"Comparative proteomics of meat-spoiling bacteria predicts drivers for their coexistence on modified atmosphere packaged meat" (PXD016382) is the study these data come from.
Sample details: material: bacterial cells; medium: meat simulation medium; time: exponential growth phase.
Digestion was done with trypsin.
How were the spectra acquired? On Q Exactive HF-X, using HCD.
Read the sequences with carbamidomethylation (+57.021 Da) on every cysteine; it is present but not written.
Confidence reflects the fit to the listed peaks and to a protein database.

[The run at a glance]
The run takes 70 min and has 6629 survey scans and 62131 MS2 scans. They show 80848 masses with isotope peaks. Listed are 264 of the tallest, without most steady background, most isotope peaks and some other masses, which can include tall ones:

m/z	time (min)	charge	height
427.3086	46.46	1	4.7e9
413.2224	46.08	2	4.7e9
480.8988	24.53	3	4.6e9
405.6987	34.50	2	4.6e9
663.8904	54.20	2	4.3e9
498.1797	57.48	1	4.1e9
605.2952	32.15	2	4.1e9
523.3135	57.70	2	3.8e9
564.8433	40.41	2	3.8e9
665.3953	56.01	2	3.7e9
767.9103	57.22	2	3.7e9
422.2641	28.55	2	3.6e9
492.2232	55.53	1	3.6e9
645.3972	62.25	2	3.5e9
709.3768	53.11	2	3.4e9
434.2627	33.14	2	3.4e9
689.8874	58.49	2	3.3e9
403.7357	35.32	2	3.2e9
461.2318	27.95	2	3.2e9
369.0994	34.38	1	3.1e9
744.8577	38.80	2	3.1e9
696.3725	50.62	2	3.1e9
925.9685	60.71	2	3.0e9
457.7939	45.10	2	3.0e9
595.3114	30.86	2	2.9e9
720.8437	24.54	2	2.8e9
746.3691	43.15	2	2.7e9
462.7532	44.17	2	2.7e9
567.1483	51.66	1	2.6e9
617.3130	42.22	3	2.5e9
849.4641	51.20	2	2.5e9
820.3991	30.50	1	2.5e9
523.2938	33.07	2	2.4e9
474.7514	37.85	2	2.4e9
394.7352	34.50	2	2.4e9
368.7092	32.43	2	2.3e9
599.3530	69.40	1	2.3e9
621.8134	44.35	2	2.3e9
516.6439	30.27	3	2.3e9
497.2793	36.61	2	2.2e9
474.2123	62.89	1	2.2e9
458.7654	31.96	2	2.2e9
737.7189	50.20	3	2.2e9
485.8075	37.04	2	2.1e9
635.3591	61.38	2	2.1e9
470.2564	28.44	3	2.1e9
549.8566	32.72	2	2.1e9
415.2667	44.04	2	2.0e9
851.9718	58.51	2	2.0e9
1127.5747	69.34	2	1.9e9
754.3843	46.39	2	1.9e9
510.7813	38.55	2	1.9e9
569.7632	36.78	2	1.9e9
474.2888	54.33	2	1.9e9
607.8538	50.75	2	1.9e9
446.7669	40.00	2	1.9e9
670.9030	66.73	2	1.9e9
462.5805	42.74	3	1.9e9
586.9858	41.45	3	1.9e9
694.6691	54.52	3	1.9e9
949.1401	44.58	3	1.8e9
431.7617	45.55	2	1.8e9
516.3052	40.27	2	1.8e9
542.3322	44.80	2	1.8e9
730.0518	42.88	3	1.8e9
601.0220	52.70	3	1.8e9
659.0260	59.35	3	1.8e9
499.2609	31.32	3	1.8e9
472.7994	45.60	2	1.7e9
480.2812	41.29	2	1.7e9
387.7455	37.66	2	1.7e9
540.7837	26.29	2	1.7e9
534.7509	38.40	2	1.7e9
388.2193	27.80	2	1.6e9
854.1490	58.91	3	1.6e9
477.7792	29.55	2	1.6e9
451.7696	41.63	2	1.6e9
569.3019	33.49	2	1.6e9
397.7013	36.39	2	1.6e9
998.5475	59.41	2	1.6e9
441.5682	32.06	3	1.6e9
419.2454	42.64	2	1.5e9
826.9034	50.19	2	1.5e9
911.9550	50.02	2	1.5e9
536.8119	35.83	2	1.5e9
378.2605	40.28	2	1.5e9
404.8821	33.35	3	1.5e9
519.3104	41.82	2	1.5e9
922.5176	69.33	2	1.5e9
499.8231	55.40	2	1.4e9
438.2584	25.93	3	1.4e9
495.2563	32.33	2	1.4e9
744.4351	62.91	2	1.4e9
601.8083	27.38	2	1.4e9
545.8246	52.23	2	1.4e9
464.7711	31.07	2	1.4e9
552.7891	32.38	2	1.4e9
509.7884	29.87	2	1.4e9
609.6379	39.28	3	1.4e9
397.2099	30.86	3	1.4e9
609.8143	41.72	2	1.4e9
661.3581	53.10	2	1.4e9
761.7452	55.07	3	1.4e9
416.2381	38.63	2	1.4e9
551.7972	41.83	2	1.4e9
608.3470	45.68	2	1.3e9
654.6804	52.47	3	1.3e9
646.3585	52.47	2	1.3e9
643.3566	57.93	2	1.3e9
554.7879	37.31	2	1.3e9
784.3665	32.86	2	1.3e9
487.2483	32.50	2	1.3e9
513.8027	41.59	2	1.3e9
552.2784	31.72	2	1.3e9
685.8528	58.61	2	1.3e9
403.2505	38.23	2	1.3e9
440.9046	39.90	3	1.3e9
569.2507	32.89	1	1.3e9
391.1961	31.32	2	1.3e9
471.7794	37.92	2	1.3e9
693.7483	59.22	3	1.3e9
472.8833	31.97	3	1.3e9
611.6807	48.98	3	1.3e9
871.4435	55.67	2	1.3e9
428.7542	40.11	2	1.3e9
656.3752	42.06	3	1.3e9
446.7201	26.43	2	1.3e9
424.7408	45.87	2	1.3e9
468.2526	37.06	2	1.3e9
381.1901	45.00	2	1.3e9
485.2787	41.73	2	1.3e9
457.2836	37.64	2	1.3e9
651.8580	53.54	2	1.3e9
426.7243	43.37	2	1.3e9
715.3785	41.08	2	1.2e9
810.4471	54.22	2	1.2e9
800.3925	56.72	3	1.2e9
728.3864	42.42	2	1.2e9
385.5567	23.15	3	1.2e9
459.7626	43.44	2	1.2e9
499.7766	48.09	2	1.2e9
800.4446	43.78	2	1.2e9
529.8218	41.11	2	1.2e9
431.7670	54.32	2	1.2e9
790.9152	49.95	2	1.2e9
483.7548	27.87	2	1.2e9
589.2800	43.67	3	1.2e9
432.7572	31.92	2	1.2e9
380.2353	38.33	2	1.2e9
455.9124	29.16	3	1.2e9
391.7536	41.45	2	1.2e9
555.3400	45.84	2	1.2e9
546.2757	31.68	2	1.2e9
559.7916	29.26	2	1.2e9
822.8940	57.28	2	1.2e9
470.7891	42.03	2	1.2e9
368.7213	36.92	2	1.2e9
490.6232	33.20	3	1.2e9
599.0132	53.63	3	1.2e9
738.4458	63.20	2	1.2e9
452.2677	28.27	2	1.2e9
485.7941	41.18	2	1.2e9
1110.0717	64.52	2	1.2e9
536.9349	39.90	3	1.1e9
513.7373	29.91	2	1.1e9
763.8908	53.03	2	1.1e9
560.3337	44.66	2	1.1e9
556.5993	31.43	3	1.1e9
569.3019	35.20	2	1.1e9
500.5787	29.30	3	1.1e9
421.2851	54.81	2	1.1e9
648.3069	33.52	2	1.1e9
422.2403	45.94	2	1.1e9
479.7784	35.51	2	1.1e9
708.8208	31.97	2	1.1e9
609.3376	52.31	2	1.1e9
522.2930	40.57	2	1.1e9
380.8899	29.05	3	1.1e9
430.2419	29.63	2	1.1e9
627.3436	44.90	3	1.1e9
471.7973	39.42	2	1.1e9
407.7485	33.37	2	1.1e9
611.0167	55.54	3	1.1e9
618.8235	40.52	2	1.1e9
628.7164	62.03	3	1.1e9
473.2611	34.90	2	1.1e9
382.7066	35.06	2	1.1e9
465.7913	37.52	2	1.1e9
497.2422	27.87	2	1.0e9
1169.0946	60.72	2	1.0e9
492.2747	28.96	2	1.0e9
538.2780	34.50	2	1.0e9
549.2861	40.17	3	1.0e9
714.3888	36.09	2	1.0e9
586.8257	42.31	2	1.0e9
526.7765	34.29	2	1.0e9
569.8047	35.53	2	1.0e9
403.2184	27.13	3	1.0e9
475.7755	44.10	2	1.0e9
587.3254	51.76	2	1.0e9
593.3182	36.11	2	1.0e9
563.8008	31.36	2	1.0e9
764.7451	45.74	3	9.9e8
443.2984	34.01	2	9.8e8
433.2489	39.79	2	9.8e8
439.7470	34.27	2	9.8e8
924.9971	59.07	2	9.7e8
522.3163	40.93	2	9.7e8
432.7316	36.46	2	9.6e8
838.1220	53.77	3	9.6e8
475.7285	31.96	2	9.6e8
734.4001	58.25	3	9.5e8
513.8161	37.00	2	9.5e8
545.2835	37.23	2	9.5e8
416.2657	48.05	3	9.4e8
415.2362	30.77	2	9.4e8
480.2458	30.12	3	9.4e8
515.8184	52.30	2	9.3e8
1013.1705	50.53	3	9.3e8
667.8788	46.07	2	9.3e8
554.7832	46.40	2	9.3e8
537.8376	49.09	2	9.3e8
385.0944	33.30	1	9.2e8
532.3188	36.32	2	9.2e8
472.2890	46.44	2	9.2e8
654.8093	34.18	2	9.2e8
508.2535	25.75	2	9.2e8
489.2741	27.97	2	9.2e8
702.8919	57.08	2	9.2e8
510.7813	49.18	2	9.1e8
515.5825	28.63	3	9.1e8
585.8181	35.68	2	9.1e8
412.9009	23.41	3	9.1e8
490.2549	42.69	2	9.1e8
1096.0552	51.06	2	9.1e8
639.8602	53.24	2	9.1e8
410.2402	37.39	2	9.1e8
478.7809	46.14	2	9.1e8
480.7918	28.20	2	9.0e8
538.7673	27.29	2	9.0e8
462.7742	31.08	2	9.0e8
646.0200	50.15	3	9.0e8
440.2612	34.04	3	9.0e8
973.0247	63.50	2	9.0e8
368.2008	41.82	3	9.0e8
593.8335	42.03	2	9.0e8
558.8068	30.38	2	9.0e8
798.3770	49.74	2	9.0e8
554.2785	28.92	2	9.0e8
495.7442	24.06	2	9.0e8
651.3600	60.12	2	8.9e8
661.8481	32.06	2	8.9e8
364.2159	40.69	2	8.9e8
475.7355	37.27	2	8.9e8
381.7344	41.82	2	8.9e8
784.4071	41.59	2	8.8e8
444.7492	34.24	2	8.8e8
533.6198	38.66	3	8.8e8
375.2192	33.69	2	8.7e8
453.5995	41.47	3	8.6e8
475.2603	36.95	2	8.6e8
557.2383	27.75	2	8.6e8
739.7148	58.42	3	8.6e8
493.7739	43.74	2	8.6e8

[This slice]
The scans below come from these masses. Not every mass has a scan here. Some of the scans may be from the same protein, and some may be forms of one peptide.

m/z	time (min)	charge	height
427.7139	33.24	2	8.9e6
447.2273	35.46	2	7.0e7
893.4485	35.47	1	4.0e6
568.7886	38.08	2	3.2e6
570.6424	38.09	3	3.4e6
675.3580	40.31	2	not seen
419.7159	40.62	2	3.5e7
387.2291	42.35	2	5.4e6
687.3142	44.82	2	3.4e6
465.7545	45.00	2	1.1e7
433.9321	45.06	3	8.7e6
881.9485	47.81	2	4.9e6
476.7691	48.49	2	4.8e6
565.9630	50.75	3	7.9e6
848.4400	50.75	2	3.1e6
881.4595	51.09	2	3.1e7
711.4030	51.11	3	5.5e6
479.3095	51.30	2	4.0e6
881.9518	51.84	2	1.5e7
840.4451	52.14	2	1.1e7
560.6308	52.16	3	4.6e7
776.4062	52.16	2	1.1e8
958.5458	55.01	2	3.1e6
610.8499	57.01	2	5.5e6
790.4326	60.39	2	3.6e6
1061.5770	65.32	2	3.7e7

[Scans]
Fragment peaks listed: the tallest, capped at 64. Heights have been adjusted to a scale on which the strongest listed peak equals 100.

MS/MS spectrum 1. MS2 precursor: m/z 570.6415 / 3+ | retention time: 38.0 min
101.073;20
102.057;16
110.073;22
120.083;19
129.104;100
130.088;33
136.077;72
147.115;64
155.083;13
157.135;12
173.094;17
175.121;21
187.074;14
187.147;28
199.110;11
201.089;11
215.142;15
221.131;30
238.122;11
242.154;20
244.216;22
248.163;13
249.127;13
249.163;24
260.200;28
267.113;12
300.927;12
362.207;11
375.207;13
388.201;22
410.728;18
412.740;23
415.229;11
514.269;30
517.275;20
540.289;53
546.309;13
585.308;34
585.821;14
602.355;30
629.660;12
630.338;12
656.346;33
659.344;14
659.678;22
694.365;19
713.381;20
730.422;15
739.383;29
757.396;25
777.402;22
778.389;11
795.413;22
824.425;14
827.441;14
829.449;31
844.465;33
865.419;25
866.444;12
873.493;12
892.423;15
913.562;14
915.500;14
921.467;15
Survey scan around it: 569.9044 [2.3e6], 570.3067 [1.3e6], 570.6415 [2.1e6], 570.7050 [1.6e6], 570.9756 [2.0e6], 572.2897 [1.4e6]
Labelled peaks: [(147.12, "y1"), (260.20, "y2"), (602.36, "y5"), (730.42, "y6"), (844.47, "y7"), (915.50, "y8"), (585.82, "y11(2+)"), (540.29, "b4"), (694.37, "b6"), (795.41, "b7"), (866.44, "b8"), (129.10, "y1-18"), (130.09, "y1-17"), (827.44, "y7-17"), (777.40, "b7-18"), (778.39, "b7-17"), (101.07, "Imm-Q"), (102.06, "Imm-E"), (120.08, "Imm-F"), (136.08, "Imm-Y")]
Proposed peptides:
#1 KTFYPGTANQNEVLK (99%)
Source protein: ABC transporter ATP-binding protein (RAK27_04430, A0AAW9JQN3)

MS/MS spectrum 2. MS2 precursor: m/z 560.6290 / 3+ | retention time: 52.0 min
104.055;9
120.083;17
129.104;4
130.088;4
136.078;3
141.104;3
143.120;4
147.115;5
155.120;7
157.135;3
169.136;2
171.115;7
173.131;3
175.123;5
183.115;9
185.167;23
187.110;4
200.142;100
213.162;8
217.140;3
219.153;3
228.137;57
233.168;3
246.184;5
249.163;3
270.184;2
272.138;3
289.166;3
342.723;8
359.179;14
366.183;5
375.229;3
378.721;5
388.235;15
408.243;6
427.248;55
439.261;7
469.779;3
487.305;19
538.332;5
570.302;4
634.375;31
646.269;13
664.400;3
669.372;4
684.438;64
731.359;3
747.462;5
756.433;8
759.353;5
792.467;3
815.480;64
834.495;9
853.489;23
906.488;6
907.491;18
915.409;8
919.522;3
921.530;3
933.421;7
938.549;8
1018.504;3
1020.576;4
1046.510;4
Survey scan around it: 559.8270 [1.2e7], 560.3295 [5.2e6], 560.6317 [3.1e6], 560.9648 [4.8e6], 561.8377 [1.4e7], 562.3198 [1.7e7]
Labelled peaks: [(175.12, "y1"), (289.17, "y2"), (388.24, "y3"), (487.31, "y4"), (634.38, "y5"), (747.46, "y6"), (834.50, "y7"), (921.53, "y8"), (646.27, "b5"), (759.35, "b6"), (933.42, "b8"), (1046.51, "b9"), (272.14, "y2-17"), (915.41, "b8-18"), (731.36, "a6"), (104.06, "Imm-M"), (120.08, "Imm-F")]
Proposed peptides:
#1 MRDENLSSLFVVNR (99%)
Source protein: Quaternary amine transport ATP-binding protein (RAK27_16970, A0AAW9KDZ1)

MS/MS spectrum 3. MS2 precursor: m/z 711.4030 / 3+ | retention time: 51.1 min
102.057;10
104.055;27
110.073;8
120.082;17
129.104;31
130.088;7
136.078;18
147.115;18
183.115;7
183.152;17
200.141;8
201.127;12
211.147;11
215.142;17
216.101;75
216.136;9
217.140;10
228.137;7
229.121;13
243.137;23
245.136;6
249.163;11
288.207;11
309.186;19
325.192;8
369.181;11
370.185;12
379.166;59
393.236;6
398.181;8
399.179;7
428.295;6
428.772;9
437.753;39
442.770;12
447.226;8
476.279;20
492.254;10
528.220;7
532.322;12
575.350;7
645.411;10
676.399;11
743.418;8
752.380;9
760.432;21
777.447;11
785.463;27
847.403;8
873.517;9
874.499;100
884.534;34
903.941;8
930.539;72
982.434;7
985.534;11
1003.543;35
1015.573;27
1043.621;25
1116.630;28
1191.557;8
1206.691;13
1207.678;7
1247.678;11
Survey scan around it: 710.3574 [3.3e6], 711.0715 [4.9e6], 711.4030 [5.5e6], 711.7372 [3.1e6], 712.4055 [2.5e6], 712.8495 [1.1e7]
Labelled peaks: [(147.12, "y1"), (476.28, "y4"), (575.35, "y5"), (676.40, "y6"), (777.45, "y7"), (874.50, "y8"), (437.75, "y8(2+)"), (1003.54, "y9"), (1116.63, "y10"), (1247.68, "y11"), (216.14, "b2"), (428.30, "b4"), (785.46, "b8"), (393.24, "b8(2+)"), (884.53, "b9"), (442.77, "b9(2+)"), (1015.57, "b10"), (129.10, "y1-18"), (130.09, "y1-17"), (985.53, "y9-18"), (102.06, "Imm-E"), (104.06, "Imm-M")]
Proposed peptides:
#1 SKVLTAANVMIEPTTVSLEK selected as M+1 (99%)
Source protein: Quaternary amine transport ATP-binding protein (RAK27_16970, A0AAW9KDZ1)

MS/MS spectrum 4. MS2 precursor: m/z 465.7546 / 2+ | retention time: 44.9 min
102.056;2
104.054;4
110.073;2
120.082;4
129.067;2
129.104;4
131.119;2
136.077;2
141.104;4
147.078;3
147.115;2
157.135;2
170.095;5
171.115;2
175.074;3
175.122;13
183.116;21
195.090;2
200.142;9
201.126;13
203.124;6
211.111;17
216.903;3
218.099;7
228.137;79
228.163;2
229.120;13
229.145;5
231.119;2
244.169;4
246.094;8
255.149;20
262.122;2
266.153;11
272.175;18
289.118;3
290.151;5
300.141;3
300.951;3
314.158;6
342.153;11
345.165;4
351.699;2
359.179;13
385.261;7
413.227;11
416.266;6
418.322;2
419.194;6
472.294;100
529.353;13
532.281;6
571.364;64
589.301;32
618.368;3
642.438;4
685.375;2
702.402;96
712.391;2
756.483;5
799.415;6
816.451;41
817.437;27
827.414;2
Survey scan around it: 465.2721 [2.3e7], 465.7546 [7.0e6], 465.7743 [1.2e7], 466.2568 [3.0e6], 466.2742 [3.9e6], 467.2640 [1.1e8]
Labelled peaks: [(175.12, "y1"), (290.15, "y2"), (419.19, "y3"), (532.28, "y4"), (589.30, "y5"), (351.70, "y6(2+)"), (229.12, "b2"), (799.42, "y7-18"), (211.11, "b2-18"), (201.13, "a2"), (102.06, "Imm-E")]
Proposed peptides:
#1 LDLGLEDR (90%)
Source protein: ABC transporter ATP-binding protein (RAK27_04430, A0AAW9JQN3)
Probably co-isolated: INMVSIPR [z=2] - b2 228.14, y2 272.18, b3 359.18, y3 385.26, y4 472.29, y5 571.36, y7 816.45

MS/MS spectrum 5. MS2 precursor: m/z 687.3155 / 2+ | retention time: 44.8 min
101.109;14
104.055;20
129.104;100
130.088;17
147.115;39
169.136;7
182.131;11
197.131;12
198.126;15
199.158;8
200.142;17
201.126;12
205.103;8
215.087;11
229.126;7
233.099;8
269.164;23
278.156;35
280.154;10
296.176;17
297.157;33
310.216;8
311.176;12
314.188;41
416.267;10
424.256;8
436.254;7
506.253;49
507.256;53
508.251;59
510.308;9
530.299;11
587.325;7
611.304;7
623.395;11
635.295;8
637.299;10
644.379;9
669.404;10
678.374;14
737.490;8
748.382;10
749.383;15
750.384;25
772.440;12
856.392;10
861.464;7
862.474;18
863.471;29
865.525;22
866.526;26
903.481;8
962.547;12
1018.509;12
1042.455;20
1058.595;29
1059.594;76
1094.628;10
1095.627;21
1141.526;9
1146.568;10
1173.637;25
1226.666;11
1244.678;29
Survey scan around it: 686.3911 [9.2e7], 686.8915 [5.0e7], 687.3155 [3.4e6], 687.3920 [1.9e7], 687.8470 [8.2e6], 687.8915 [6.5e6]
Labelled peaks: [(611.30, "y5"), (856.39, "y7"), (1042.46, "y9"), (1141.53, "y10"), (233.10, "b2"), (215.09, "b2-18"), (205.10, "a2"), (104.06, "Imm-M")]
Proposed peptides:
#1 MTVGENMAMAYR (90%)
Source protein: ABC transporter ATP-binding protein (RAK27_04430, A0AAW9JQN3)
Probably co-isolated: KANPVILEPMMK [z=2] - y1 147.12, b2 200.14, y2 278.16, b3 314.19, y4 506.25, b5 510.31, b6 623.40, y5 635.30, y6 748.38, y7 861.46, b8 865.53

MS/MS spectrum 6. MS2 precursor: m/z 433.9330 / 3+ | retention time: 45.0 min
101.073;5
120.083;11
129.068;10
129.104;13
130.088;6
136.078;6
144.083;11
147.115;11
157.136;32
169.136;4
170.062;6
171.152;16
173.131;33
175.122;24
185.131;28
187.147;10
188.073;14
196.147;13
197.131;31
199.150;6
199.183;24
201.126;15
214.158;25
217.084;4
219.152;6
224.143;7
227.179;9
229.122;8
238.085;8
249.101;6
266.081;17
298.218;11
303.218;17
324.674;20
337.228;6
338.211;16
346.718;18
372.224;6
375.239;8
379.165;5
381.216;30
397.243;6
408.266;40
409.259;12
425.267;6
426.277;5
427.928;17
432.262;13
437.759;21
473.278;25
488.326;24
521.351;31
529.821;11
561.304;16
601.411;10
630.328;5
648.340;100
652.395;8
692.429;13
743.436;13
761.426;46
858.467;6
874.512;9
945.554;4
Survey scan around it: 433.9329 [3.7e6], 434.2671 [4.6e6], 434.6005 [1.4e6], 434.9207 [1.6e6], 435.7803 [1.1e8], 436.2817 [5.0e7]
Labelled peaks: [(147.12, "y1"), (761.43, "y6"), (381.22, "y6(2+)"), (874.51, "y7"), (437.76, "y7(2+)"), (945.55, "y8"), (473.28, "y8(2+)"), (529.82, "y9(2+)"), (426.28, "b4"), (129.10, "y1-18"), (130.09, "y1-17"), (224.14, "b2-18"), (337.23, "b3-18"), (408.27, "b4-18"), (521.35, "b5-18"), (214.16, "a2"), (427.93, "precursor-18(3+)"), (298.22, "int(LAL)")]
Proposed peptides:
#1 [Carbamyl]-VVLALTDERIK (85%)
Source protein: ABC transporter ATP-binding protein (RAK27_04430, A0AAW9JQN3)

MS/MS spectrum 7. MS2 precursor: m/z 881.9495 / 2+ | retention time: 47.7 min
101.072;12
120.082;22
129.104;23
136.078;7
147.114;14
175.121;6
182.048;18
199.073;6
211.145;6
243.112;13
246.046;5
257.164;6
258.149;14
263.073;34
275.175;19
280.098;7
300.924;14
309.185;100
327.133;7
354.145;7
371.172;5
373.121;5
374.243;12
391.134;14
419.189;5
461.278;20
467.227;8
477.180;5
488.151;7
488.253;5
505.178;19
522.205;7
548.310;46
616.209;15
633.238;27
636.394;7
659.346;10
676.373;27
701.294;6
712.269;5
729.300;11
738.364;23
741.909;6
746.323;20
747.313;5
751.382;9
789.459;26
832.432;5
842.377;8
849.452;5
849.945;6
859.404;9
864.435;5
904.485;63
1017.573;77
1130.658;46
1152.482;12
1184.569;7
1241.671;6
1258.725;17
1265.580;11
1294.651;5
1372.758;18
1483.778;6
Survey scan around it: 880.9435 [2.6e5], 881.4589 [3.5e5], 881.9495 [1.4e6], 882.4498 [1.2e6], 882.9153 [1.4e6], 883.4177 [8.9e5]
Labelled peaks: [(147.11, "y1"), (275.18, "y2"), (374.24, "y3"), (461.28, "y4"), (548.31, "y5"), (676.37, "y6"), (789.46, "y7"), (904.49, "y8"), (1017.57, "y9"), (1130.66, "y10"), (1258.73, "y11"), (1372.76, "y12"), (263.07, "b2"), (391.13, "b3"), (505.18, "b4"), (633.24, "b5"), (746.32, "b6"), (859.40, "b7"), (129.10, "y1-18"), (257.16, "y2-18"), (258.15, "y2-17"), (659.35, "y6-17"), (741.91, "y13-18(2+)"), (199.07, "b2-64"), (327.13, "b3-64"), (373.12, "b3-18"), (488.15, "b4-17"), (616.21, "b5-17"), (729.30, "b6-17"), (842.38, "b7-17"), (477.18, "a4"), (849.95, "precursor-64(2+)"), (243.11, "int(QN)"), (371.17, "int(QNQ)"), (101.07, "Imm-Q")]
Proposed peptides:
#1 DM[Oxidation]QNQLLDLQSSVQK (99%)
Source protein: Quaternary amine transport ATP-binding protein (RAK27_16970, A0AAW9KDZ1)

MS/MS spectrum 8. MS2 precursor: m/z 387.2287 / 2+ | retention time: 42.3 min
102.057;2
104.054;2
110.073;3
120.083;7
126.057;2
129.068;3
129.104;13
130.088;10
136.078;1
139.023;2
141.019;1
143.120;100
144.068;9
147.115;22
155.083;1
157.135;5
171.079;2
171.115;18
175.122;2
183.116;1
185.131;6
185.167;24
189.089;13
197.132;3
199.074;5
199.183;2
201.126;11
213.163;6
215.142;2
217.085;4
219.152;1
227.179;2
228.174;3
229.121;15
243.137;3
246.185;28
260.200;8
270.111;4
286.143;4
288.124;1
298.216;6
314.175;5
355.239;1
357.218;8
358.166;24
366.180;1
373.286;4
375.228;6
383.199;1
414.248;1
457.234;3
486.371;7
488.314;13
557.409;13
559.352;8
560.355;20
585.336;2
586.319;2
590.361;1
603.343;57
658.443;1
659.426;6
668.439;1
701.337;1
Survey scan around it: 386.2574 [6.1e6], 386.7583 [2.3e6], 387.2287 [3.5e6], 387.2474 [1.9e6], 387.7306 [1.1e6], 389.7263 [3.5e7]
Labelled peaks: [(147.12, "y1"), (246.19, "y2"), (375.23, "y3"), (488.31, "y4"), (603.34, "y5"), (171.12, "b2"), (286.14, "b3"), (129.10, "y1-18"), (130.09, "y1-17"), (228.17, "y2-18"), (357.22, "y3-18"), (585.34, "y5-18"), (586.32, "y5-17"), (143.12, "a2"), (201.13, "int(LD-28)"), (215.14, "int(LE-28)"), (229.12, "int(LD)"), (243.14, "int(LE)"), (358.17, "int(DLE)"), (457.23, "int(DLEV)"), (102.06, "Imm-E")]
Proposed peptides:
#1 GLDLEVK (85%)
Source protein: ABC transporter ATP-binding protein (RAK27_04430, A0AAW9JQN3)

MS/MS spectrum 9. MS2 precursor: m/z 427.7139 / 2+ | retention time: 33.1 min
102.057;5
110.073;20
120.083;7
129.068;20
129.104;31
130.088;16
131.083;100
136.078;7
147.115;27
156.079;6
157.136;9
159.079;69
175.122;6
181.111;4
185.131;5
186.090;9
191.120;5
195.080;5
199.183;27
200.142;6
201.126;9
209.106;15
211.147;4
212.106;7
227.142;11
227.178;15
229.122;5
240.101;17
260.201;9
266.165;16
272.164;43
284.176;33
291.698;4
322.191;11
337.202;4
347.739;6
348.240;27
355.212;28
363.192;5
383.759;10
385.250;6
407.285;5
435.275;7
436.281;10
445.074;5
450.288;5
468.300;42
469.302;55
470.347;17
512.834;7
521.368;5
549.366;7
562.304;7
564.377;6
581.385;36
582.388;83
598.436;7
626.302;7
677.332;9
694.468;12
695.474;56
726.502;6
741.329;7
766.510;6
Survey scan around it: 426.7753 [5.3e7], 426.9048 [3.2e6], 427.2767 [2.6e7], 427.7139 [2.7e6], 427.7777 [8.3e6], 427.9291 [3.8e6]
Labelled peaks: [(147.12, "y1"), (626.30, "y6"), (741.33, "y7"), (229.12, "b2"), (130.09, "y1-17"), (201.13, "a2"), (120.08, "Imm-F")]
Proposed peptides:
#1 IDGFGAM[Oxidation]K (90%)
Source protein: Protein YjdM (RAK27_14965, A0AAW9K8Z7)

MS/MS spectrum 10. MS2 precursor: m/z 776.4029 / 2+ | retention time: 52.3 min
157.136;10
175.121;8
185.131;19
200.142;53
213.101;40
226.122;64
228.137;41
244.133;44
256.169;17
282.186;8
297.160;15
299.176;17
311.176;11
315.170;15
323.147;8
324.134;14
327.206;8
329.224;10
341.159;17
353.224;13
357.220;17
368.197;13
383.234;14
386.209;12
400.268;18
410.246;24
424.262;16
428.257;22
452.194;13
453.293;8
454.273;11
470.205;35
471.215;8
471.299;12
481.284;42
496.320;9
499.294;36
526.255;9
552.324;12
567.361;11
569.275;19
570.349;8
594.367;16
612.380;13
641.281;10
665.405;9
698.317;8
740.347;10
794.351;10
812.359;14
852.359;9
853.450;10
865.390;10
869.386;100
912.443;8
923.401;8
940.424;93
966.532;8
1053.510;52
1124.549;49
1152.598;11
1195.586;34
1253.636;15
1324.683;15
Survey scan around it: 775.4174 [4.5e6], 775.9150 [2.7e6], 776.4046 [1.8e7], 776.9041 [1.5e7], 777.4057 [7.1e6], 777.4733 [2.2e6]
Labelled peaks: [(213.10, "y2"), (341.16, "y3"), (470.21, "y4"), (569.28, "y5"), (698.32, "y6"), (812.36, "y7"), (869.39, "y8"), (940.42, "y9"), (1053.51, "y10"), (1124.55, "y11"), (1195.59, "y12"), (244.13, "b3"), (357.22, "b4"), (428.26, "b5"), (499.29, "b6"), (612.38, "b7"), (324.13, "y3-17"), (452.19, "y4-18"), (794.35, "y7-18"), (852.36, "y8-17"), (923.40, "y9-17"), (226.12, "b3-18"), (410.25, "b5-18"), (481.28, "b6-18"), (594.37, "b7-18"), (665.41, "b8-18"), (329.22, "a4"), (471.30, "a6"), (157.14, "int(LA-28)"), (185.13, "int(LA)"), (256.17, "int(LAA)"), (327.21, "int(AALA)")]
Proposed peptides:
#1 GSVLAALAGNEVEQHG (99%)
Source protein: Quaternary amine transport ATP-binding protein (RAK27_16970, A0AAW9KDZ1)
Probably co-isolated: NLATGELLVDTYDK [z=2] - b2 228.14, b3 299.18, y4 526.26, y5 641.28, y8 966.53, y10 1152.60, y11 1253.64, y12 1324.68

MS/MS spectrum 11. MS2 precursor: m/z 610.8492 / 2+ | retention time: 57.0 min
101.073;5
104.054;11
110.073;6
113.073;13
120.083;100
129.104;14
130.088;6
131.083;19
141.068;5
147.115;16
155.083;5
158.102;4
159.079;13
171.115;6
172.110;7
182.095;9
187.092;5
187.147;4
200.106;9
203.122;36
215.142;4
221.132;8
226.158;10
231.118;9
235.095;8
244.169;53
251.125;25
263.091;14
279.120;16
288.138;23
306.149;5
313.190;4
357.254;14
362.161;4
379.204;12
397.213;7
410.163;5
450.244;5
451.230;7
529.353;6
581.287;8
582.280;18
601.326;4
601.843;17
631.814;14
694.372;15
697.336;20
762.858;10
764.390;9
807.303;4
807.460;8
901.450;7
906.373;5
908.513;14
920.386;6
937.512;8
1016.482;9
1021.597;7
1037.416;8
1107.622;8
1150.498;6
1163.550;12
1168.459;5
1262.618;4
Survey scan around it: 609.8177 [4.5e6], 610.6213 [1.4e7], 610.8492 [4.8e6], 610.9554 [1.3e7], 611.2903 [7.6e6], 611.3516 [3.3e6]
Labelled peaks: [(147.12, "y1"), (379.20, "y3"), (450.24, "y4"), (581.29, "y5"), (694.37, "y6"), (807.46, "y7"), (908.51, "y8"), (1021.60, "y9"), (200.11, "b2"), (313.19, "b3"), (129.10, "y1-18"), (130.09, "y1-17"), (182.10, "b2-18"), (397.21, "b4-17"), (101.07, "a1"), (172.11, "a2"), (601.84, "precursor-18(2+)"), (104.05, "Imm-M")]
Proposed peptides:
#1 QAITLLMATMK (99%)
Source protein: ABC transporter ATP-binding protein (RAK27_04430, A0AAW9JQN3)
Probably co-isolated: GTFMMVFDHYEDLPK [z=3] - b2 159.08, y2 244.17, b3 306.15, y3 357.25, y5 601.33, y6 764.39, y7 901.45, y8 1016.48, y9 1163.55, y10 1262.62

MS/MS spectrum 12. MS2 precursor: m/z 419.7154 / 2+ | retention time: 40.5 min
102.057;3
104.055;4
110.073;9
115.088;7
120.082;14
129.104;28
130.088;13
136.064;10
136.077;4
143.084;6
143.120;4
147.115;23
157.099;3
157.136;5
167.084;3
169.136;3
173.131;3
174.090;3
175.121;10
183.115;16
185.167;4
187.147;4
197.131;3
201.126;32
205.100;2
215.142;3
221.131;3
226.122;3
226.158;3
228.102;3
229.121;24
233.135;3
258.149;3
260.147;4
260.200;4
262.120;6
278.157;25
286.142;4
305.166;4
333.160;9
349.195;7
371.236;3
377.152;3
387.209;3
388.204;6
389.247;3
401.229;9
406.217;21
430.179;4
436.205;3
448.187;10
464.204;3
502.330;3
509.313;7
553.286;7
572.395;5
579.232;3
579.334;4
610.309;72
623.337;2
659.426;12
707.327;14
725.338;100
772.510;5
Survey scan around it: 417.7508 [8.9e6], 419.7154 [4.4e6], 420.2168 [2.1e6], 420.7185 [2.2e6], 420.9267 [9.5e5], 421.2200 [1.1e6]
Relative to scan 9, this peptide measures about 16.00 Da lighter. Recurring here: that scan's b2 and y1. Shifted by that mass: that scan's y6 to 610.31, y7 to 725.34.
Labelled peaks: [(147.12, "y1"), (278.16, "y2"), (349.20, "y3"), (406.22, "y4"), (553.29, "y5"), (610.31, "y6"), (725.34, "y7"), (229.12, "b2"), (286.14, "b3"), (129.10, "y1-18"), (130.09, "y1-17"), (260.15, "y2-18"), (388.20, "y4-18"), (707.33, "y7-18"), (201.13, "a2"), (258.15, "a3"), (205.10, "int(GF)"), (262.12, "int(GFG)"), (333.16, "int(GFGA)"), (377.15, "int(DGFG)"), (104.06, "Imm-M"), (120.08, "Imm-F")]
Proposed peptides:
#1 IDGFGAMK (99%)
Source protein: Protein YjdM (RAK27_14965, A0AAW9K8Z7)

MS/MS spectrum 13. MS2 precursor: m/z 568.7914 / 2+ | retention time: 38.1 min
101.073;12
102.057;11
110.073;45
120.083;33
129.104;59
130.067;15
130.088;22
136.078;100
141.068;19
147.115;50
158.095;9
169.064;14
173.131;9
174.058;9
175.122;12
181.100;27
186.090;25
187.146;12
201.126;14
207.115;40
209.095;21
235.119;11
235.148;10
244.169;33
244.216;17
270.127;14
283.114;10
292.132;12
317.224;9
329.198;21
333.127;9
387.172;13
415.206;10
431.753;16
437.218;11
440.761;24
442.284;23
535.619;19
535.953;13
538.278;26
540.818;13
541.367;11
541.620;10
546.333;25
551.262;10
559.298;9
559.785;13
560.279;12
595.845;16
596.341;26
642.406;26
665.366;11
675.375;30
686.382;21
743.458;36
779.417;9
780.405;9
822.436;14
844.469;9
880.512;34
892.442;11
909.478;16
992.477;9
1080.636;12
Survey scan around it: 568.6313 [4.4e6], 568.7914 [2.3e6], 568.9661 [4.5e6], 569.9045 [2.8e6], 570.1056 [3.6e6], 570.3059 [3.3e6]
Labelled peaks: [(147.12, "y1"), (317.22, "y3"), (546.33, "y5"), (675.38, "y6"), (822.44, "y7"), (909.48, "y8"), (129.10, "y1-18"), (130.09, "y1-17"), (892.44, "y8-17"), (209.10, "b2-18"), (102.06, "a1"), (559.79, "precursor-17(2+)"), (101.07, "Imm-Q"), (120.08, "Imm-F")]
Proposed peptides:
#1 EPSFETQGIK selected as M+1 (99%)
Source protein: RDD family protein (RAK27_04990, A0AAW9K2P3)

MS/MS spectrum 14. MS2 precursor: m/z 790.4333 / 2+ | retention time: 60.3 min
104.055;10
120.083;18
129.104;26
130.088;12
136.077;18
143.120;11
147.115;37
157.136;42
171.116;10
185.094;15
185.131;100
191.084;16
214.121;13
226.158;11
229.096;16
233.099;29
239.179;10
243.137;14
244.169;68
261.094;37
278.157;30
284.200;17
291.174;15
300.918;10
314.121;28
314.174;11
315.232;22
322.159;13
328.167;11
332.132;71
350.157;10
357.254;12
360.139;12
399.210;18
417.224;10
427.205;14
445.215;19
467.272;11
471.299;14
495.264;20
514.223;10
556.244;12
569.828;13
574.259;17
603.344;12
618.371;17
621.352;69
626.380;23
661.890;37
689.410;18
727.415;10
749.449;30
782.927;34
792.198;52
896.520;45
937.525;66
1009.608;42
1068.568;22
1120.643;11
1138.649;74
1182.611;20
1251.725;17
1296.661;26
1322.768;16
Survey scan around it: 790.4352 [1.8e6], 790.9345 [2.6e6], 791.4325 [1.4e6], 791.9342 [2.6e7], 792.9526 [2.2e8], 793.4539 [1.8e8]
Labelled peaks: [(147.12, "y1"), (244.17, "y2"), (357.25, "y3"), (471.30, "y4"), (618.37, "y5"), (689.41, "y6"), (937.53, "y8"), (1068.57, "y9"), (1182.61, "y10"), (1296.66, "y11"), (185.13, "b2"), (284.20, "b3"), (129.10, "y1-18"), (130.09, "y1-17"), (226.16, "y2-18"), (495.26, "b5-17"), (157.14, "a2"), (328.17, "int(VNN)"), (360.14, "int(NNM)"), (104.06, "Imm-M"), (120.08, "Imm-F")]
Proposed peptides:
#1 IAVNNMFTAFNLPK (99%)
Source protein: RDD family protein (RAK27_04990, A0AAW9K2P3)

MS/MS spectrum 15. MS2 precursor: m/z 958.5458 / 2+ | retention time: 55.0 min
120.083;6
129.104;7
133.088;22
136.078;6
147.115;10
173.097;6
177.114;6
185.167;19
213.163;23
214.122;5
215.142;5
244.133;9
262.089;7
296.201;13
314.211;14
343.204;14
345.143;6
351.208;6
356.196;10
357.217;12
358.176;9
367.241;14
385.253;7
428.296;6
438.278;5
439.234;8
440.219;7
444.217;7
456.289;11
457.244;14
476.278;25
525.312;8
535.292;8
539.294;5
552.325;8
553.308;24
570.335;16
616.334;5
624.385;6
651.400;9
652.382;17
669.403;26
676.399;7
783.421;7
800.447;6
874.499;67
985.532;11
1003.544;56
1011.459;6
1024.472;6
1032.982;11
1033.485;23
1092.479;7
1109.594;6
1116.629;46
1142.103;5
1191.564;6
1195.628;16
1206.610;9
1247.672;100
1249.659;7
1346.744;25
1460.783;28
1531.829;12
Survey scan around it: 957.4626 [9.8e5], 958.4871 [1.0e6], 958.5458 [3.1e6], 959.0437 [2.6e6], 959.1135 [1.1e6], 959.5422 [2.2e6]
Labelled peaks: [(147.12, "y1"), (476.28, "y4"), (676.40, "y6"), (874.50, "y8"), (1003.54, "y9"), (1116.63, "y10"), (1247.67, "y11"), (1346.74, "y12"), (1460.78, "y13"), (1531.83, "y14"), (213.16, "b2"), (314.21, "b3"), (385.25, "b4"), (456.29, "b5"), (570.34, "b6"), (669.40, "b7"), (800.45, "b8"), (129.10, "y1-18"), (985.53, "y9-18"), (296.20, "b3-18"), (367.24, "b4-18"), (438.28, "b5-18"), (552.33, "b6-18"), (553.31, "b6-17"), (652.38, "b7-17"), (783.42, "b8-17"), (185.17, "a2"), (428.30, "a5"), (214.12, "int(NV)"), (215.14, "int(LT)"), (244.13, "int(TAA)"), (356.20, "int(AANV)"), (357.22, "int(LTAA)"), (358.18, "int(TAAN)")]
Proposed peptides:
#1 VLTAANVMIEPTTVSLEK (90%)
Source protein: Quaternary amine transport ATP-binding protein (RAK27_16970, A0AAW9KDZ1)

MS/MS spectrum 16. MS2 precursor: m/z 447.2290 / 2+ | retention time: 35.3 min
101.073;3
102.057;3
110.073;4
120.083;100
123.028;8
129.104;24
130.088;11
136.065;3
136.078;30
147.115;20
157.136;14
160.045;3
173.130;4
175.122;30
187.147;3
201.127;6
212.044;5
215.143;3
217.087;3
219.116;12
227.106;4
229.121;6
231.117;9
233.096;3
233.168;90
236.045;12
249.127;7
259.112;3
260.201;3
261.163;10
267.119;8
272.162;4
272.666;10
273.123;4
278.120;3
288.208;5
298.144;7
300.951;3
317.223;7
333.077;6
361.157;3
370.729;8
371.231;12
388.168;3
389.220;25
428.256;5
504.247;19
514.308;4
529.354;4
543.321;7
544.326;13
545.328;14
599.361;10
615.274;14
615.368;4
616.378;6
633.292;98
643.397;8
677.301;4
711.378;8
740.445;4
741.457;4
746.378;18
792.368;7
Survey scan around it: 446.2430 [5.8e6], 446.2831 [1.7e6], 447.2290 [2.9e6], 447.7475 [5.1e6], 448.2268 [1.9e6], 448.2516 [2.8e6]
Labelled peaks: [(175.12, "y1"), (389.22, "y3"), (504.25, "y4"), (633.29, "y5"), (746.38, "y6"), (261.16, "b2"), (273.12, "y2-17"), (233.17, "a2"), (102.06, "Imm-E"), (120.08, "Imm-F")]
Proposed peptides:
#1 FIEDVDR (98%)
Source protein: Quaternary amine transport ATP-binding protein (RAK27_16970, A0AAW9KDZ1)

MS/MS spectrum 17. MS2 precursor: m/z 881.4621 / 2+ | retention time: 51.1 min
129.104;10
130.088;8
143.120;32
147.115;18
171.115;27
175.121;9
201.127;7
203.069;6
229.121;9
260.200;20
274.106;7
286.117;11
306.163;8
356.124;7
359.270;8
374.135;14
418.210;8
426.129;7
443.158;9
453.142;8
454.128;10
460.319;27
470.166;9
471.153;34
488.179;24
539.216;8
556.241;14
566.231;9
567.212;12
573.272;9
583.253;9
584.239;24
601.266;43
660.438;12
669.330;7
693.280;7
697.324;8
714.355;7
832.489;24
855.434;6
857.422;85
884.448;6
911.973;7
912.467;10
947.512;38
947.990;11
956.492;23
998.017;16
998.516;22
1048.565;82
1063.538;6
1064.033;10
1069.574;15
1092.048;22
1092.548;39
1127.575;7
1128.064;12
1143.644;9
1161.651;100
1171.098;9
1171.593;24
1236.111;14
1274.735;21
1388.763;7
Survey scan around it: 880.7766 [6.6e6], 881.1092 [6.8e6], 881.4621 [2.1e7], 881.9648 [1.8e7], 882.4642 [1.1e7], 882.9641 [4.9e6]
Labelled peaks: [(147.12, "y1"), (260.20, "y2"), (359.27, "y3"), (460.32, "y4"), (660.44, "y6"), (832.49, "y8"), (947.51, "y9"), (1048.57, "y10"), (1161.65, "y11"), (1274.74, "y12"), (203.07, "b2"), (374.14, "b4"), (488.18, "b5"), (601.27, "b6"), (714.36, "b7"), (129.10, "y1-18"), (130.09, "y1-17"), (1143.64, "y11-18"), (356.12, "b4-18"), (470.17, "b5-18"), (471.15, "b5-17"), (583.25, "b6-18"), (584.24, "b6-17"), (697.32, "b7-17"), (573.27, "a6"), (201.13, "int(TV)"), (274.11, "int(TDG)"), (286.12, "int(NGN)")]
Proposed peptides:
#1 DSNGNILTDGDTVTVIK (99%)
Source protein: Protein YjdM (RAK27_14965, A0AAW9K8Z7)
Probably co-isolated: LDENGYIVPGLGDAGDR [z=2] - y1 175.12, b2 229.12, y4 418.21, y9 857.42, y10 956.49, y11 1069.57

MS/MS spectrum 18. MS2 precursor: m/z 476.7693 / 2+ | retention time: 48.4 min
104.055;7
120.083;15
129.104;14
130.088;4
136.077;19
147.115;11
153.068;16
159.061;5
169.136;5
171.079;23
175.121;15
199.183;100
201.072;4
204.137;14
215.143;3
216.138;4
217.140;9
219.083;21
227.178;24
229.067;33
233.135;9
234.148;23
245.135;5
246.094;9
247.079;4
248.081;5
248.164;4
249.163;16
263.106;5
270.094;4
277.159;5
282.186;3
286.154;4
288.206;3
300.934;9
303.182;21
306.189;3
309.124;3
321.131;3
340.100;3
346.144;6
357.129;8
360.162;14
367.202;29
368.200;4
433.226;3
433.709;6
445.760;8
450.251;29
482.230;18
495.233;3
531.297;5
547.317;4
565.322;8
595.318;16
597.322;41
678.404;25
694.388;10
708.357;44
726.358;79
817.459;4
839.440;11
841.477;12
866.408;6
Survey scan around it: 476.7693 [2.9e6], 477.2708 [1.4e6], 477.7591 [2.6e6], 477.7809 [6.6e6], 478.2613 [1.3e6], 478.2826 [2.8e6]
Labelled peaks: [(147.12, "y1"), (204.14, "y2"), (367.20, "y3"), (482.23, "y4"), (595.32, "y5"), (726.36, "y6"), (839.44, "y7"), (227.18, "b2"), (129.10, "y1-18"), (130.09, "y1-17"), (199.18, "a2"), (360.16, "int(MLD)"), (104.06, "Imm-M"), (136.08, "Imm-Y")]
Proposed peptides:
#1 LIMLDYGK (99%)
Source protein: ABC transporter ATP-binding protein (RAK27_04430, A0AAW9JQN3)

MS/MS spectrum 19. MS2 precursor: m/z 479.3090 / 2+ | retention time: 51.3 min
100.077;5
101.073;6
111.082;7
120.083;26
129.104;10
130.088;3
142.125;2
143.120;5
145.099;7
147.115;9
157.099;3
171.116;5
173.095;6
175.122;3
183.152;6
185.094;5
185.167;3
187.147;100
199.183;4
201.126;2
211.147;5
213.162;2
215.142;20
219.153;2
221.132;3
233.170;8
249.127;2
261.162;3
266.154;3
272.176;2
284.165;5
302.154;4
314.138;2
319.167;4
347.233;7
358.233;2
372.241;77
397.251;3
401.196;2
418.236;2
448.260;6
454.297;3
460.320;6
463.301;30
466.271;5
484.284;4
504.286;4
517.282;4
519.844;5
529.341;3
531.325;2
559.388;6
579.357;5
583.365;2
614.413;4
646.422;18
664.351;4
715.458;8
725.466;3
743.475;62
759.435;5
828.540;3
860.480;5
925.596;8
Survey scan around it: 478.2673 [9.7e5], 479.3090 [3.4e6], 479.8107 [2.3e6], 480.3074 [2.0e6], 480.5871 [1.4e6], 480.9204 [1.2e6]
Labelled peaks: [(147.12, "y1"), (347.23, "y3"), (460.32, "y4"), (559.39, "y5"), (646.42, "y6"), (743.48, "y7"), (372.24, "y7(2+)"), (215.14, "b2"), (129.10, "y1-18"), (130.09, "y1-17"), (725.47, "y7-18"), (187.15, "a2"), (157.10, "int(PS-28)"), (183.15, "int(LP-28)"), (185.09, "int(PS)"), (185.17, "int(VL-28)"), (201.13, "int(LS)"), (211.15, "int(LP)"), (213.16, "int(VL)"), (266.15, "int(PSV-18)"), (284.17, "int(PSV)"), (397.25, "int(LPSV)"), (484.28, "int(PSVLS)")]
Proposed peptides:
#1 TLPSVLSIK (99%)
Source protein: ABC transporter ATP-binding protein (RAK27_04430, A0AAW9JQN3)

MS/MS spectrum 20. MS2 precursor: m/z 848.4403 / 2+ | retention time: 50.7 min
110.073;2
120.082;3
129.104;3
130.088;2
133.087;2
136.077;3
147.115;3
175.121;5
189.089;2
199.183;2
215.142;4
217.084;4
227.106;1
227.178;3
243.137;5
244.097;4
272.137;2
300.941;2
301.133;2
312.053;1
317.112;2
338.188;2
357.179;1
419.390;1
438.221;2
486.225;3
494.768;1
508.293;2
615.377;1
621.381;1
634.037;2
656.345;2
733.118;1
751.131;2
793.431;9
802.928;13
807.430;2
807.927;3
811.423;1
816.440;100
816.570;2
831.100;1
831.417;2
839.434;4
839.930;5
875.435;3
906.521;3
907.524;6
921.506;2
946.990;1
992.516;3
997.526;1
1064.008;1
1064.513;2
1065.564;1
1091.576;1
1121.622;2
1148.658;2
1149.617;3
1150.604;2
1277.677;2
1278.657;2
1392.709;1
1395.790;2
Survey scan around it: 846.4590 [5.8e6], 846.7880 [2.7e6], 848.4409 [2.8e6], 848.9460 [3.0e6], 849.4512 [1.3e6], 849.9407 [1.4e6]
Labelled peaks: [(175.12, "y1"), (921.51, "y8"), (1148.66, "y10"), (1277.68, "y11"), (1392.71, "y12"), (272.14, "y2-17"), (839.43, "precursor-18(2+)"), (839.93, "precursor-17(2+)"), (120.08, "Imm-F")]
Proposed peptides:
#1 M[Oxidation]RDENLSSLFVVNR (90%)
Source protein: Quaternary amine transport ATP-binding protein (RAK27_16970, A0AAW9KDZ1)

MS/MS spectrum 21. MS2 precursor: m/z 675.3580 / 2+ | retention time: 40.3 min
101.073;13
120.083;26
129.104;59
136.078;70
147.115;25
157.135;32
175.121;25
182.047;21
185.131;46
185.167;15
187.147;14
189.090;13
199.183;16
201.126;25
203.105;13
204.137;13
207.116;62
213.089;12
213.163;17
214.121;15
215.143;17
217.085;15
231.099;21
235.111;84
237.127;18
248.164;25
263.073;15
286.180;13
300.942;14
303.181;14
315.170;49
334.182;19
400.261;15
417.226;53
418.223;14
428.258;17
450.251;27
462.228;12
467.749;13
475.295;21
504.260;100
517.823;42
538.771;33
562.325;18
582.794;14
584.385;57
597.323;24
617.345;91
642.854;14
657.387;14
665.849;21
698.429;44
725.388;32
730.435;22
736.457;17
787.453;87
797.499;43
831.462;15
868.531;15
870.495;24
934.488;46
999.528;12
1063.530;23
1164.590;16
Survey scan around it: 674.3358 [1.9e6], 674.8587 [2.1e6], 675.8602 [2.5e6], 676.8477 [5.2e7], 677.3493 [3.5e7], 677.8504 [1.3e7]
Labelled peaks: [(175.12, "y1"), (303.18, "y2"), (417.23, "y4"), (504.26, "y5"), (617.35, "y6"), (730.44, "y7"), (787.45, "y8"), (934.49, "y9"), (467.75, "y9(2+)"), (1063.53, "y10"), (1164.59, "y11"), (582.79, "y11(2+)"), (185.13, "b2"), (286.18, "b3"), (870.50, "y9-64"), (157.14, "a2"), (642.85, "precursor-64(2+)"), (665.85, "precursor-18(2+)"), (315.17, "int(LSGG)"), (101.07, "Imm-Q")]
Proposed peptides:
#1 LATEM[Oxidation]GLLSGGQR selected as M+1 (99%)
Source protein: ABC transporter ATP-binding protein (RAK27_04430, A0AAW9JQN3)

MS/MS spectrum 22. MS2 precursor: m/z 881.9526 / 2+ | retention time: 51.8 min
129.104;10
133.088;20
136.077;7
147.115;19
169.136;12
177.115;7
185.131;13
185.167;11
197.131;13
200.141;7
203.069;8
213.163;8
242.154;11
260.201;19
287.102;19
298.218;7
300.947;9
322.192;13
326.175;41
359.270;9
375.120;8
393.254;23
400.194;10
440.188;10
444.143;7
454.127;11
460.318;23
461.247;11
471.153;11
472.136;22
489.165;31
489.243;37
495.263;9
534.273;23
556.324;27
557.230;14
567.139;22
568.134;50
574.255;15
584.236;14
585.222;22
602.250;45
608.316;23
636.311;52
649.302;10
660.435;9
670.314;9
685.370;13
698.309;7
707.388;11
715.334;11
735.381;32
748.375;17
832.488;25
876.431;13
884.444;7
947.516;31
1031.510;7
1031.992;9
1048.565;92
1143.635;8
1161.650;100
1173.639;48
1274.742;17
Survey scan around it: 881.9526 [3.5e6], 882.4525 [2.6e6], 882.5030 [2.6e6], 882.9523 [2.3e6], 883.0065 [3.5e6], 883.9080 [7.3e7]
Compared with scan 17, the neutral mass is about 0.98 Da heavier. The peaks in common include that scan's y3, y4, y6, y8, y9, y10, y11 and y12. Shifted by that mass: scan 17's b4 to 375.12, b5 to 489.17, b6 to 602.25, b7 to 715.33.
Labelled peaks: [(147.12, "y1"), (260.20, "y2"), (359.27, "y3"), (460.32, "y4"), (660.44, "y6"), (832.49, "y8"), (947.52, "y9"), (1048.57, "y10"), (1161.65, "y11"), (1274.74, "y12"), (203.07, "b2"), (375.12, "b4"), (489.17, "b5"), (602.25, "b6"), (715.33, "b7"), (129.10, "y1-18"), (1143.64, "y11-18"), (471.15, "b5-18"), (472.14, "b5-17"), (584.24, "b6-18"), (585.22, "b6-17"), (698.31, "b7-17"), (574.26, "a6"), (185.17, "int(VI-28)"), (213.16, "int(VI)"), (287.10, "int(N[Deamidated]GN)")]
Proposed peptides:
#1 DSN[Deamidated]GNILTDGDTVTVIK (98%)
Source protein: Protein YjdM (RAK27_14965, A0AAW9K8Z7)

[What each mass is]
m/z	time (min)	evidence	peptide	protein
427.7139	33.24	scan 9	IDGFGAM[Oxidation]K	Protein YjdM (A0AAW9K8Z7)
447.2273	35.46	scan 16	FIEDVDR	Quaternary amine transport ATP-binding protein (A0AAW9KDZ1)
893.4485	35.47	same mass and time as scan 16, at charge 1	FIEDVDR	Quaternary amine transport ATP-binding protein (A0AAW9KDZ1)
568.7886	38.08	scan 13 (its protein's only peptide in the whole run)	EPSFETQGIK selected as M+1	RDD family protein (A0AAW9K2P3) (rests on one peptide)
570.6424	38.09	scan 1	KTFYPGTANQNEVLK	ABC transporter ATP-binding protein (A0AAW9JQN3)
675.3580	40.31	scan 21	LATEM[Oxidation]GLLSGGQR selected as M+1	ABC transporter ATP-binding protein (A0AAW9JQN3)
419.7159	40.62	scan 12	IDGFGAMK	Protein YjdM (A0AAW9K8Z7)
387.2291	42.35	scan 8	GLDLEVK	ABC transporter ATP-binding protein (A0AAW9JQN3)
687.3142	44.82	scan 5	MTVGENMAMAYR	ABC transporter ATP-binding protein (A0AAW9JQN3)
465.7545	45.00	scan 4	LDLGLEDR	ABC transporter ATP-binding protein (A0AAW9JQN3)
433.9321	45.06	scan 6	[Carbamyl]-VVLALTDERIK	ABC transporter ATP-binding protein (A0AAW9JQN3)
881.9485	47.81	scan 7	DM[Oxidation]QNQLLDLQSSVQK	Quaternary amine transport ATP-binding protein (A0AAW9KDZ1)
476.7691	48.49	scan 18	LIMLDYGK	ABC transporter ATP-binding protein (A0AAW9JQN3)
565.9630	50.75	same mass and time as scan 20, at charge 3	M[Oxidation]RDENLSSLFVVNR	Quaternary amine transport ATP-binding protein (A0AAW9KDZ1)
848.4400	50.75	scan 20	M[Oxidation]RDENLSSLFVVNR	Quaternary amine transport ATP-binding protein (A0AAW9KDZ1)
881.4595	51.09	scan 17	DSNGNILTDGDTVTVIK	Protein YjdM (A0AAW9K8Z7)
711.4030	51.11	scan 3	SKVLTAANVMIEPTTVSLEK selected as M+1	Quaternary amine transport ATP-binding protein (A0AAW9KDZ1)
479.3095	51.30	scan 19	TLPSVLSIK	ABC transporter ATP-binding protein (A0AAW9JQN3)
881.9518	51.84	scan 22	DSN[Deamidated]GNILTDGDTVTVIK	Protein YjdM (A0AAW9K8Z7)
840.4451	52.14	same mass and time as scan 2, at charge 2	MRDENLSSLFVVNR	Quaternary amine transport ATP-binding protein (A0AAW9KDZ1)
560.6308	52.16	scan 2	MRDENLSSLFVVNR	Quaternary amine transport ATP-binding protein (A0AAW9KDZ1)
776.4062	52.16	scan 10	GSVLAALAGNEVEQHG	Quaternary amine transport ATP-binding protein (A0AAW9KDZ1)
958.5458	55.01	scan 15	VLTAANVMIEPTTVSLEK	Quaternary amine transport ATP-binding protein (A0AAW9KDZ1)
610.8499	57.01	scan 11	QAITLLMATMK	ABC transporter ATP-binding protein (A0AAW9JQN3)
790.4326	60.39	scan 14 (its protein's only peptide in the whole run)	IAVNNMFTAFNLPK	RDD family protein (A0AAW9K2P3) (rests on one peptide)
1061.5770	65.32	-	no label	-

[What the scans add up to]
- Scans 1, 4, 5, 6, 8, 11, 18, 19 and 21: 9 peptides of ABC transporter ATP-binding protein (RAK27_04430, A0AAW9JQN3). These scans cover residues 3-11, 15-36, 103-114, 140-171, 192-202 and 225-232 of its 272 residues.
- Scans 2, 3, 7, 10, 15, 16 and 20: 6 peptides of Quaternary amine transport ATP-binding protein (RAK27_16970, A0AAW9KDZ1). These scans cover residues 201-215, 263-289, 299-312 and 382-397 of its 397 residues.
- Scans 9, 12, 17 and 22: 2 peptides of Protein YjdM (RAK27_14965, A0AAW9K8Z7). These scans cover residues 47-63 and 100-107 of its 116 residues.
- Scans 13 and 14: 2 peptides of RDD family protein (RAK27_04990, A0AAW9K2P3). These scans cover residues 41-50 and 133-146 of its 255 residues.